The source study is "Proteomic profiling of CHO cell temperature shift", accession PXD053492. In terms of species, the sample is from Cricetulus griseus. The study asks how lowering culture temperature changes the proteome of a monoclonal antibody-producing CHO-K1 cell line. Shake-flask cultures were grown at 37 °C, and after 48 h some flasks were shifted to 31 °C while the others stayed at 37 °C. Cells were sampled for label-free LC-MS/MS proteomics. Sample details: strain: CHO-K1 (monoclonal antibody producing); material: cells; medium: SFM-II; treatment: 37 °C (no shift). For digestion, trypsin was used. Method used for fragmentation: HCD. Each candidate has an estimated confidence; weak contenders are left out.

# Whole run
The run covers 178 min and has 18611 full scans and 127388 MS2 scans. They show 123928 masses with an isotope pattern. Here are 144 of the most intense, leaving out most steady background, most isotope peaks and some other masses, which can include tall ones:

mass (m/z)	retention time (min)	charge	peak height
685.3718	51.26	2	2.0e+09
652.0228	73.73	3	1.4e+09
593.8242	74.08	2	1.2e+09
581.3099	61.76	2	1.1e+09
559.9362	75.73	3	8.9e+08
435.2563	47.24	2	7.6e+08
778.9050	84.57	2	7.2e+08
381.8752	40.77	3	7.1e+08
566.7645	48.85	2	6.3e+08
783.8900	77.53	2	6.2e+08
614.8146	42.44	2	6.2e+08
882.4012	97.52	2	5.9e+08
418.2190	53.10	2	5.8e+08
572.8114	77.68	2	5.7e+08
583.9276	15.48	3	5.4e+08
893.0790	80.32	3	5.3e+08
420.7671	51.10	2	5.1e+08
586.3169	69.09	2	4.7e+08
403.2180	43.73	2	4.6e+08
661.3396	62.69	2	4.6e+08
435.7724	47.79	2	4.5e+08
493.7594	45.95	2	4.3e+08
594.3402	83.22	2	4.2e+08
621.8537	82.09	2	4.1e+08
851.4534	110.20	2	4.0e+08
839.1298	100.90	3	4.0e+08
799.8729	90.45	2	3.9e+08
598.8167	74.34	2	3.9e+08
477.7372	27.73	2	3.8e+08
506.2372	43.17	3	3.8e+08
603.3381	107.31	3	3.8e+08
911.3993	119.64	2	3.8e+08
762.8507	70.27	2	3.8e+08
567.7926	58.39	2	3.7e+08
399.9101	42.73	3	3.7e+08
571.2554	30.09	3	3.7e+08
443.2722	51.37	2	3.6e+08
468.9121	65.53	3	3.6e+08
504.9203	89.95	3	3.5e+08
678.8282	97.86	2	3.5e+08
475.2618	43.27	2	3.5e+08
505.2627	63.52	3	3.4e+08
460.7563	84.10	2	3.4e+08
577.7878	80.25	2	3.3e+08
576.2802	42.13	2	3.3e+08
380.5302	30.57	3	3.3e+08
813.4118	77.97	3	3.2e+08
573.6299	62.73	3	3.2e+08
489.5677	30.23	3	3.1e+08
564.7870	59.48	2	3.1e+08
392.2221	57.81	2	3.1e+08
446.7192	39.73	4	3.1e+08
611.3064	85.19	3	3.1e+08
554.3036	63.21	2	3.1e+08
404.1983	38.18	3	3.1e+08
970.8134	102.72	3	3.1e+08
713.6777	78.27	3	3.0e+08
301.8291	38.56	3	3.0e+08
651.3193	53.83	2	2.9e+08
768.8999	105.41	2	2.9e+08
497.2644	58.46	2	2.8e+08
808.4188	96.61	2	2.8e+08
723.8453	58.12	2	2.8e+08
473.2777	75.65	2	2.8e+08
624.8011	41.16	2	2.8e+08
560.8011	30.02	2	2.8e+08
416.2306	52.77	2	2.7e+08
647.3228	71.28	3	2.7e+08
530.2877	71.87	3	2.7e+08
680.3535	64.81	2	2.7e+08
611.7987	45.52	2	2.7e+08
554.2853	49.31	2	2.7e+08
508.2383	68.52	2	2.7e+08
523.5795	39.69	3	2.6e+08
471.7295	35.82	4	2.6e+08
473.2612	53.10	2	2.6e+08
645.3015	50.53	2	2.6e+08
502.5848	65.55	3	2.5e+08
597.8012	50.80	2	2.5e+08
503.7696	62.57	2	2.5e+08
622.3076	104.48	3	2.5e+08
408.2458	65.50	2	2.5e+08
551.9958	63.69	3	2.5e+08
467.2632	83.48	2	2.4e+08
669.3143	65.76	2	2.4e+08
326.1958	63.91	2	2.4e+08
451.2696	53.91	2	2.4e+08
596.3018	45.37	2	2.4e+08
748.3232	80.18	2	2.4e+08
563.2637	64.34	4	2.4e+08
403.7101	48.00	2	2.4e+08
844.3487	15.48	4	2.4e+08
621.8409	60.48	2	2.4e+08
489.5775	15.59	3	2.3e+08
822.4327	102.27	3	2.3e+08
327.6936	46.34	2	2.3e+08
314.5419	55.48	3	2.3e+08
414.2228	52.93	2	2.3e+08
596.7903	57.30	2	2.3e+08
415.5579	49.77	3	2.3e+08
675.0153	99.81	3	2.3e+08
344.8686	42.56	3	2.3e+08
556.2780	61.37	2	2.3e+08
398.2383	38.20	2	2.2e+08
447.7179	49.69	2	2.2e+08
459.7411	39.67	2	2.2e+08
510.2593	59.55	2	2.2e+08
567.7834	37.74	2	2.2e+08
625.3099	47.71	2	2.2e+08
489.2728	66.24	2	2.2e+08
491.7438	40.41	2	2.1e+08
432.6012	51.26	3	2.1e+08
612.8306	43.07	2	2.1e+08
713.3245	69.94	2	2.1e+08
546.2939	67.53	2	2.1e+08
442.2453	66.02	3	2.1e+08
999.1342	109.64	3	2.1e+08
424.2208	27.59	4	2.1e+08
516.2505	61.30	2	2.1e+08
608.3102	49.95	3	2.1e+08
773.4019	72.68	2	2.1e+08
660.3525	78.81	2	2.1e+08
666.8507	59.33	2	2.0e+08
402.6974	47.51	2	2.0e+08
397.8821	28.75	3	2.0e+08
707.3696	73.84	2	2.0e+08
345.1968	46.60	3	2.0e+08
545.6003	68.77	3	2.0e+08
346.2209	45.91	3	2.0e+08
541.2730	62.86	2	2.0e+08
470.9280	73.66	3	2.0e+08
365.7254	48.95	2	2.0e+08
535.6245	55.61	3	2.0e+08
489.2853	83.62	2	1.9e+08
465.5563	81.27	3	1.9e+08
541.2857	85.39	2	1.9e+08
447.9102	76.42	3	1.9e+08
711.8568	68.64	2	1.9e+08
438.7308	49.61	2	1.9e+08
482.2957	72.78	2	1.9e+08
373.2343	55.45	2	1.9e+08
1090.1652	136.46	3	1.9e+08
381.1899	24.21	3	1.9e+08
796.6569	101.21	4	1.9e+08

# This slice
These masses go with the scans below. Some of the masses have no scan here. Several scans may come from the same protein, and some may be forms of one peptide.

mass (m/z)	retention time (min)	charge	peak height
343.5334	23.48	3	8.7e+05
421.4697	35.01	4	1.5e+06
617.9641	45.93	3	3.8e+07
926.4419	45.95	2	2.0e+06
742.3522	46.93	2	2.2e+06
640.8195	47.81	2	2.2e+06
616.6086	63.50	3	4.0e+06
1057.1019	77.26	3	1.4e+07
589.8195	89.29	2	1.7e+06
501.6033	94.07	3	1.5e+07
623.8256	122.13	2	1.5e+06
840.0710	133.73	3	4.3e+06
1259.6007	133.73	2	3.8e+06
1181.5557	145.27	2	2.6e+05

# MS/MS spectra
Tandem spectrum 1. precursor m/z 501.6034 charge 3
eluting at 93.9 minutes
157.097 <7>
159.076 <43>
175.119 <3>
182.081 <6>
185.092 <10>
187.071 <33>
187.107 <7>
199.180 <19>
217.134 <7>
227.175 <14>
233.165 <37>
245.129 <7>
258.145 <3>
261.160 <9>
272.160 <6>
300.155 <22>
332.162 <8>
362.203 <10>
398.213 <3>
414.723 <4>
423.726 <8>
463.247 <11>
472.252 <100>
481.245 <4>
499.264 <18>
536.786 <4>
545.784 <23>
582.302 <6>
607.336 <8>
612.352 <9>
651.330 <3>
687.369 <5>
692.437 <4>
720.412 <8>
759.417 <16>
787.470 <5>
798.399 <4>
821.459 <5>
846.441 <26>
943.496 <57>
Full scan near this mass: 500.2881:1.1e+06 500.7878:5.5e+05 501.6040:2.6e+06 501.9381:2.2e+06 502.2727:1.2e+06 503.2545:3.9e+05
Peak annotations: 362.203 y3 +SQK, 499.264 y4 +H, 759.417 y6 +FI, 846.441 y7 +S, 423.726 y7^2, 943.496 y8 +P, 472.252 y8^2, 545.784 y9^2 +F, 187.071 b2 +DA, 300.155 b3 +L, 258.145 y2-NH3, 414.723 y7-H2O^2, 463.247 y8-H2O^2, 536.786 y9-H2O^2, 159.076 a2, 272.160 a3, 157.097 int(PS-CO), 185.092 int(PS), 199.180 int(LL-CO), 217.134 int(FP-CO), 227.175 int(LL), 233.165 int(LF-CO), 245.129 int(FP), 261.160 int(LF), 332.162 int(FPS), 582.302 int(PSFIH)
Best hit: DALLFPSFIHSQK
Posterior probability: 0.50
Close rivals: DAILFPSFIHSQK (0.50)
These differ only by I and L, which have the same mass.
From: Catalase (Cat, G3GYY6)

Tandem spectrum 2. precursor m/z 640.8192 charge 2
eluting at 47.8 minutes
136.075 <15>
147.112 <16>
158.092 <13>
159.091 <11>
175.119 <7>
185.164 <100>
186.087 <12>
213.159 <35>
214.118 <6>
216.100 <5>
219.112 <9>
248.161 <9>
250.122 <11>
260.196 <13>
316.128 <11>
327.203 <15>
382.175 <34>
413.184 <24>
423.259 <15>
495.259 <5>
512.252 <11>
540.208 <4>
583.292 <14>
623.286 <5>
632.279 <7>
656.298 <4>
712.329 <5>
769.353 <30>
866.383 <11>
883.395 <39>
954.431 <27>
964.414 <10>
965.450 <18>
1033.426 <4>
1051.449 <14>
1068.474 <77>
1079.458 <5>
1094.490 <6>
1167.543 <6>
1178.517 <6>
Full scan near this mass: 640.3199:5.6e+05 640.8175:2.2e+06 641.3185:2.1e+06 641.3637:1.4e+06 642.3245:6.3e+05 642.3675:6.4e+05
Peak annotations: 147.112 y1 +K, 250.122 y2 +C, 413.184 y3 +Y, 512.252 y4 +V, 583.292 y5 +A, 712.329 y6 +E, 769.353 y7 +G, 883.395 y8 +N, 954.431 y9 +A, 1068.474 y10 +N, 1167.543 y11 +V, 213.159 b2 +LV, 327.203 b3 +N, 1051.449 y10-NH3, 495.259 b5-NH3, 185.164 a2, 158.092 int(NA-CO), 186.087 int(NA), 214.118 int(VN), 136.075 Imm-Y
Best hit: LVNANGEAVYCK
Posterior probability: 0.99
Close rivals: -
From: Catalase (Cat, G3GYY6)

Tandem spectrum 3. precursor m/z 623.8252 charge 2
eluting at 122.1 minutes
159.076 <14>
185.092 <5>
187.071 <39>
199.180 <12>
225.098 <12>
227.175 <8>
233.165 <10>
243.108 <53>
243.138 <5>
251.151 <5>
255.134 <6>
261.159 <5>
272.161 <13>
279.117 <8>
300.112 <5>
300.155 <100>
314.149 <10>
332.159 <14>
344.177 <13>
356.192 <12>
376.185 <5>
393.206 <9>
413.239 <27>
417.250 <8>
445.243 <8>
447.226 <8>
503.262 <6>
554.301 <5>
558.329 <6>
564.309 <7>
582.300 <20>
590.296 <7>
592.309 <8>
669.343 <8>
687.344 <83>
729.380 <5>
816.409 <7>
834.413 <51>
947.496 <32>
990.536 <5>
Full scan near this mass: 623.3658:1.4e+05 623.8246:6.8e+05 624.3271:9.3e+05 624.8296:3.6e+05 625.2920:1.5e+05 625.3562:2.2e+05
Peak annotations: 243.108 y2 +HS, 356.192 y3 +I, 503.262 y4 +F, 590.296 y5 +S, 687.344 y6 +P, 344.177 y6^2, 834.413 y7 +F, 947.496 y8 +L, 187.071 b2 +DA, 300.155 b3 +L, 413.239 b4 +L, 225.098 y2-H2O, 816.409 y7-H2O, 159.076 a2, 272.161 a3, 185.092 int(PS), 199.180 int(LL-CO), 227.175 int(LL), 233.165 int(LF-CO), 251.151 int(IH), 261.159 int(LF), 314.149 int(FPS-H2O), 332.159 int(FPS), 445.243 int(LFPS), 582.300 int(PSFIH)
Best hit: DALLFPSFIHS
Posterior probability: 0.50
Close rivals: DAILFPSFIHS (0.50)
These differ only by I and L, which have the same mass.
From: Catalase (Cat, G3GYY6)

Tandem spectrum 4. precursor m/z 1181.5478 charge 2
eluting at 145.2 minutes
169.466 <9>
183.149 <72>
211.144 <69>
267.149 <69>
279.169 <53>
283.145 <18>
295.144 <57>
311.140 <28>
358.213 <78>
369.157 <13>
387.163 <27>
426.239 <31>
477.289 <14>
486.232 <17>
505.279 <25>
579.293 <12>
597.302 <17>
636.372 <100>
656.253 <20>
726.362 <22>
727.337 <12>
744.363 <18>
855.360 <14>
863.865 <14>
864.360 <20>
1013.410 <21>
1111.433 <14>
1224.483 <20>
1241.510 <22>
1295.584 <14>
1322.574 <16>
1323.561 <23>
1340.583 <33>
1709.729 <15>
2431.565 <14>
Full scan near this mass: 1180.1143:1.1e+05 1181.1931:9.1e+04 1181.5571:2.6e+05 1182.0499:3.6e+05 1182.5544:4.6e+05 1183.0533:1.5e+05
Peak annotations: 279.169 y2 +FI, 426.239 y3 +F, 636.372 y5 +PI, 311.140 b2 +FY, 656.253 b5 +TED, 1013.410 b8 +GNW, 1241.510 b10 +DL, 1340.583 b11 +V, 1224.483 b10-NH3, 1322.574 b11-H2O, 1323.561 b11-NH3, 1709.729 b15-NH3, 283.145 a2, 358.213 int(PIF), 387.163 int(GNNT), 505.279 int(PIFF)
Best hit: FYTEDGNWDLVGNNTPIFFI
Posterior probability: 0.90
Close rivals: -
From: Catalase (Cat, G3GYY6)

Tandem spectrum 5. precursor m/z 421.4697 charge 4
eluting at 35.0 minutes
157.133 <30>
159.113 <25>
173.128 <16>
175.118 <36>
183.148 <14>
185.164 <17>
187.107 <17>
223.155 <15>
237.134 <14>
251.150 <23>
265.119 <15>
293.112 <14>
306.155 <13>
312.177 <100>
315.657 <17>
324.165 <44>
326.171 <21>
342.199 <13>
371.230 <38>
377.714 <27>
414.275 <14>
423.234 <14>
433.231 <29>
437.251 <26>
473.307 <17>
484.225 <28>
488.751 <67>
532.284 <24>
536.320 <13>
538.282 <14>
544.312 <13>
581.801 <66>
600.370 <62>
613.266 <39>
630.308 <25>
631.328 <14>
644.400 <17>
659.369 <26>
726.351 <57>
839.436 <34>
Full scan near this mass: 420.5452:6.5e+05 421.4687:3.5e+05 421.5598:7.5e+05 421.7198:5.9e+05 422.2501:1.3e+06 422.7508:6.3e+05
Peak annotations: 342.199 y7^2, 377.714 y8^2 +A, 433.231 y9-NH3^2
Best hit: NAIHTYTQAGSHLAAK
Posterior probability: 0.60
Close rivals: -
From: Catalase (Cat, G3GYY6), if the peptide is right
Likely co-fragmented peptide: VSVHIIEGDHR [z=3] - 175.118 y1, 187.107 b2, 312.177 y2, 423.234 b4, 484.225 y4, 536.320 b5, 613.266 y5, 726.351 y6, 839.436 y7

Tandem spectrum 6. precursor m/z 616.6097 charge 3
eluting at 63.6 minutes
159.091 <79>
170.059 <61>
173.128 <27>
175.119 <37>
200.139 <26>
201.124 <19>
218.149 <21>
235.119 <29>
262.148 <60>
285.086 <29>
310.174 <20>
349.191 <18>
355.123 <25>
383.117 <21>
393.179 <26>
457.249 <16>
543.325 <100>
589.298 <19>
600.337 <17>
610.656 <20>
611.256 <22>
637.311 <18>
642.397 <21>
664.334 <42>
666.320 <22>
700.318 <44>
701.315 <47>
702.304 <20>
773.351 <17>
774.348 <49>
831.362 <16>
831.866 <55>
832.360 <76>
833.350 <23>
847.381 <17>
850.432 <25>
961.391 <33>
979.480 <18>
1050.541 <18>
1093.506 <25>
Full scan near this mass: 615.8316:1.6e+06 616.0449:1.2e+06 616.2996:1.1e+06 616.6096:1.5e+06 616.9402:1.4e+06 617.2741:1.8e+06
Peak annotations: none made
Best hit: unknown

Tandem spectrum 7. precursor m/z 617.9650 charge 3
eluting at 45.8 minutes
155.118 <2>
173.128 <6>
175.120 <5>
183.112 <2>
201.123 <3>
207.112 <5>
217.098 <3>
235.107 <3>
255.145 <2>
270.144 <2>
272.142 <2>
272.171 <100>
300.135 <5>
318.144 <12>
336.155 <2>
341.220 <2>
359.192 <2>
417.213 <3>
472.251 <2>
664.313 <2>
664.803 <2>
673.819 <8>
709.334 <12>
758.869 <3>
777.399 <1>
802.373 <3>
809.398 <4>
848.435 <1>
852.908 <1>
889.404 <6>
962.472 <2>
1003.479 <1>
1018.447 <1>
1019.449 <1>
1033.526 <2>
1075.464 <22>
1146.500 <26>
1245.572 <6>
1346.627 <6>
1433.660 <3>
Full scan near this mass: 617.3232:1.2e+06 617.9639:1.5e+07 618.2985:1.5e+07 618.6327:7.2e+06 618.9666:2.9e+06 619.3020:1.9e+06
Peak annotations: 175.120 y1 +R, 272.171 y2 +P, 1346.627 y13, 673.819 y13^2, 709.334 y14^2 +A, 758.869 y15^2 +V, 809.398 y16^2 +T, 852.908 y17^2 +S, 235.107 b2 +FS, 336.155 b3 +T, 255.145 y2-NH3, 217.098 b2-H2O, 318.144 b3-H2O, 417.213 b4-H2O, 207.112 a2, 173.128 int(TV-CO), 183.112 int(TV-H2O), 201.123 int(TV), 359.192 int(STVA), 472.251 int(DTVR)
Best hit: FSTVAGESGSADTVRDPR
Posterior probability: 0.90
Close rivals: -
From: Catalase (Cat, G3GYY6)
Likely co-fragmented peptide: TTANAIYC[+57.0215]PPK [z=2] - 341.220 y3, 664.313 y5, 777.399 y6, 848.435 y7, 962.472 y8

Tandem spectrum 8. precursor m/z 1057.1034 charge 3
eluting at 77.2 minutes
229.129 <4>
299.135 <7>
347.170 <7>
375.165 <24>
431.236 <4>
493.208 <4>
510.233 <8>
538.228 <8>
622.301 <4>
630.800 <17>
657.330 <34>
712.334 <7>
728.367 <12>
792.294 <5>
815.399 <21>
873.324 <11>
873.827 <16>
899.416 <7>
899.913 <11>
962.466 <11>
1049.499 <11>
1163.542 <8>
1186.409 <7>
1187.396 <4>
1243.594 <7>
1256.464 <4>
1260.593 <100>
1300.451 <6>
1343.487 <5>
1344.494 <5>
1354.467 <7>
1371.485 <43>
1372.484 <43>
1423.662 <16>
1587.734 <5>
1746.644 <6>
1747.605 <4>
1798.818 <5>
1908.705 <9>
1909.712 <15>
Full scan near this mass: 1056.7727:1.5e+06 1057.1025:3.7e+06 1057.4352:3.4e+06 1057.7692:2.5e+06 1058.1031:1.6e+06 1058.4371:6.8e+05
Peak annotations: 431.236 y3 +QQR, 657.330 y5 +PE, 728.367 y6 +A, 815.399 y7 +S, 962.466 y8 +F, 1049.499 y9 +S, 1163.542 y10 +N, 1260.593 y11 +P, 630.800 y11^2, 1423.662 y12 +Y, 712.334 y12^2, 899.416 y15^2 +PNY, 1186.409 b10, 1300.451 b12 +GG, 1371.485 b13 +A, 873.324 b16^2 +PNY, 1908.705 b17 +Y, 1354.467 b13-NH3, 1343.487 a13, 299.135 int(PNS), 375.165 int(PNY), 538.228 int(PNYY), 873.827 b16^2+i, 899.913 y15^2+i, 1344.494 a13+i, 1372.484 b13+i, 1909.712 b17+i
Best hit: DGPMC[+57.0215]MHDNQGGAPNYYPNSFSAPEQQR with an M+1 precursor
Posterior probability: 0.85
Close rivals: -
From: Catalase (Cat, G3GYY6)

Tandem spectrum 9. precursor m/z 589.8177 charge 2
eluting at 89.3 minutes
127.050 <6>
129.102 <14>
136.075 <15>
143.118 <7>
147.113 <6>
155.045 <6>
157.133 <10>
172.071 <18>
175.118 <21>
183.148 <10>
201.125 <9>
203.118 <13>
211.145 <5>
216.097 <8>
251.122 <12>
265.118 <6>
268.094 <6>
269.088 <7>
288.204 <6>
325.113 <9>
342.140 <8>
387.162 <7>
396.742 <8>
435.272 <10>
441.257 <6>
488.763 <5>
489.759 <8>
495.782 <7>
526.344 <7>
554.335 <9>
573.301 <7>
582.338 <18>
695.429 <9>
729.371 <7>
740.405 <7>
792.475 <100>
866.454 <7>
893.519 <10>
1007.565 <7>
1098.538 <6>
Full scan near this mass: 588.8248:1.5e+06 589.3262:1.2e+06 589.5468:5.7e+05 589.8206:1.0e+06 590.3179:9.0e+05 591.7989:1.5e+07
Peak annotations: 175.118 y1 +R, 288.204 y2 +I, 435.272 y3 +F, 582.338 y4 +F, 695.429 y5 +I, 792.475 y6 +P, 396.742 y6^2, 893.519 y7 +T, 1007.565 y8 +N, 172.071 b2 +GN, 387.162 b4 +NT, 155.045 b2-NH3, 269.088 b3-NH3, 183.148 int(PI-CO), 211.145 int(PI), 216.097 int(NT)
Best hit: GNNTPIFFIR
Posterior probability: 0.99
Close rivals: -
From: Catalase (Cat, G3GYY6)

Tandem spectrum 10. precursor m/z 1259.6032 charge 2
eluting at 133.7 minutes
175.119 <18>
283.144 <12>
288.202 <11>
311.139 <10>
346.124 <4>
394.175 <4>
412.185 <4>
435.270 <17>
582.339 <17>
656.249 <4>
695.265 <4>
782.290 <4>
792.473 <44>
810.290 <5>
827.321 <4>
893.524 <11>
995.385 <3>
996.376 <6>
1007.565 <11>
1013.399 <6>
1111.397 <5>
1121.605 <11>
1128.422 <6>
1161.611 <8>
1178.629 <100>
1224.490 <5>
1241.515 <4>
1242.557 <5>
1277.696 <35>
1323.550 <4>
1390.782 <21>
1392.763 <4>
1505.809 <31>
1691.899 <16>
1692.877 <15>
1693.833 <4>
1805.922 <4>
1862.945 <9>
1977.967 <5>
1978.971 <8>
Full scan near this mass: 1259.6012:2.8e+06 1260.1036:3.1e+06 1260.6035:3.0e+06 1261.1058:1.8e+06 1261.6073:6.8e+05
Compared with scan 4, this peptide measures about 156.11 Da heavier. Shared peaks include that scan's b2, b5, b8 and b10. Moved by the same mass: that scan's y2 to 435.270 (y3 here), y3 to 582.339 (y4 here), y5 to 792.473 (y6 here).
Peak annotations: 175.119 y1 +R, 288.202 y2 +I, 435.270 y3 +F, 582.339 y4 +F, 792.473 y6 +PI, 893.524 y7 +T, 1007.565 y8 +N, 1121.605 y9 +N, 1178.629 y10 +G, 1277.696 y11 +V, 1390.782 y12 +L, 1505.809 y13 +D, 1691.899 y14 +W, 1805.922 y15 +N, 1862.945 y16 +G, 1977.967 y17 +D, 311.139 b2 +FY, 412.185 b3 +T, 656.249 b5 +ED, 827.321 b7 +GN, 1013.399 b8 +W, 1128.422 b9 +D, 1241.515 b10 +L, 1161.611 y10-NH3, 394.175 b3-H2O, 695.265 b6-H2O, 810.290 b7-NH3, 995.385 b8-H2O, 996.376 b8-NH3, 1111.397 b9-NH3, 1224.490 b10-NH3, 1323.550 b11-NH3, 283.144 a2, 346.124 int(TED), 1978.971 y17+i
Best hit: FYTEDGNWDLVGNNTPIFFIR
Posterior probability: 0.99
Close rivals: -
From: Catalase (Cat, G3GYY6)

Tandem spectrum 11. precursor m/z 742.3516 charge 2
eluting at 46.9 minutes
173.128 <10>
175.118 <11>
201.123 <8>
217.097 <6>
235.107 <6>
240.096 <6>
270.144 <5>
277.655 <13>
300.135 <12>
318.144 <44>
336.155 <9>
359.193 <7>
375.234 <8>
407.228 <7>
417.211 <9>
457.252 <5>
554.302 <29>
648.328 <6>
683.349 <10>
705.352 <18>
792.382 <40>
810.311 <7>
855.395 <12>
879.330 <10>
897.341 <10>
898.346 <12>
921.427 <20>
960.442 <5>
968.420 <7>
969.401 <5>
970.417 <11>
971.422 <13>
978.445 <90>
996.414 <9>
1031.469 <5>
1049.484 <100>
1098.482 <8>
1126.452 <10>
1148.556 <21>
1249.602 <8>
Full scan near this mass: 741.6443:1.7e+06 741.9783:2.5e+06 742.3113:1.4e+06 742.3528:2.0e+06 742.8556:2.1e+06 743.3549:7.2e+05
Against scan 7, this peptide measures about 368.18 Da lighter. Shared peaks include that scan's b2, b3 and y1. Shifted by that mass: scan 7's y13 to 978.445 (y10 here).
Peak annotations: 175.118 y1 +R, 375.234 y3 +TV, 648.328 y6 +SAD, 705.352 y7 +G, 792.382 y8 +S, 921.427 y9 +E, 978.445 y10 +G, 1049.484 y11 +A, 1148.556 y12 +V, 1249.602 y13 +T, 235.107 b2 +FS, 336.155 b3 +T, 960.442 y10-H2O, 1031.469 y11-H2O, 217.097 b2-H2O, 318.144 b3-H2O, 417.211 b4-H2O, 173.128 int(TV-CO), 201.123 int(TV), 359.193 int(STVA)
Best hit: FSTVAGESGSADTVR
Posterior probability: 0.99
Close rivals: -
From: Catalase (Cat, G3GYY6)
Likely co-fragmented peptide: MREDYDSVEQDGDEPGPQR [z=3] - 457.252 y4, 554.302 y5, 683.349 y6, 810.311 b6, 855.395 y8, 897.341 b7, 970.417 y9, 1098.482 y10

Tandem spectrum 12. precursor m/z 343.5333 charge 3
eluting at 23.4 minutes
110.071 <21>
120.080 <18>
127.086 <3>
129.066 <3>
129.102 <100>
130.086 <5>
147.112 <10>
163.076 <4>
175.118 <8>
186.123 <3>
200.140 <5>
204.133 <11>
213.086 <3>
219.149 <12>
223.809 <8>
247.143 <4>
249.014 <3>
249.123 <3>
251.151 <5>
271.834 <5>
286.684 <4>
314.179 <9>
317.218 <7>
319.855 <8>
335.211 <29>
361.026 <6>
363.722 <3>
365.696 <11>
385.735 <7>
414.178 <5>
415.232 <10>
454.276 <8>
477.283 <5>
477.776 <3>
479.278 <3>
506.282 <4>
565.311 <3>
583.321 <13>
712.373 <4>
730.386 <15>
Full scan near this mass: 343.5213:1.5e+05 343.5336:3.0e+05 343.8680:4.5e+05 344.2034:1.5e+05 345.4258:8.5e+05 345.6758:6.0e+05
Peak annotations: 147.112 y1 +K, 204.133 y2 +G, 317.218 y3 +I, 454.276 y4 +H, 583.321 y5 +E, 730.386 y6 +F, 365.696 y6^2, 415.232 y7^2 +V, 479.278 y8^2 +K, 319.855 y8^3, 200.140 b2 +AK, 712.373 b6, 129.102 y1-H2O, 130.086 y1-NH3, 186.123 y2-H2O, 565.311 y5-H2O, 414.178 int(FEH), 110.071 Imm-H, 120.080 Imm-F
Best hit: AKVFEHIGK
Posterior probability: 0.99
Close rivals: -
From: Catalase (Cat, G3GYY6)

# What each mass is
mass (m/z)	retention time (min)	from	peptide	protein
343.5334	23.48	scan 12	AKVFEHIGK	Cat
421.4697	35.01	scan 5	NAIHTYTQAGSHLAAK (uncertain)	Cat, if the peptide is right
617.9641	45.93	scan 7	FSTVAGESGSADTVRDPR	Cat
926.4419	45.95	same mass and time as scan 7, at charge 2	FSTVAGESGSADTVRDPR	Cat
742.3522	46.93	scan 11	FSTVAGESGSADTVR	Cat
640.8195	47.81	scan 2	LVNANGEAVYCK	Cat
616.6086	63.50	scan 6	not assigned	-
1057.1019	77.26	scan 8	DGPMC[+57.0215]MHDNQGGAPNYYPNSFSAPEQQR with an M+1 precursor	Cat
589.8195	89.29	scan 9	GNNTPIFFIR	Cat
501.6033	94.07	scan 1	DALLFPSFIHSQK (I or L uncertain)	Cat
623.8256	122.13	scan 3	DALLFPSFIHS (I or L uncertain)	Cat
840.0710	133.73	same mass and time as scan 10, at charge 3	FYTEDGNWDLVGNNTPIFFIR	Cat
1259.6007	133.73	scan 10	FYTEDGNWDLVGNNTPIFFIR	Cat
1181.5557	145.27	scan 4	FYTEDGNWDLVGNNTPIFFI	Cat

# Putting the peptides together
- Scans 1, 2, 3, 4, 7, 8, 9, 10, 11 and 12: 10 peptides of Catalase (Cat, G3GYY6). These scans cover residues 125-133, 141-158, 164-197, 250-261 and 417-444 of its 555 residues. Scan 5 may belong here too.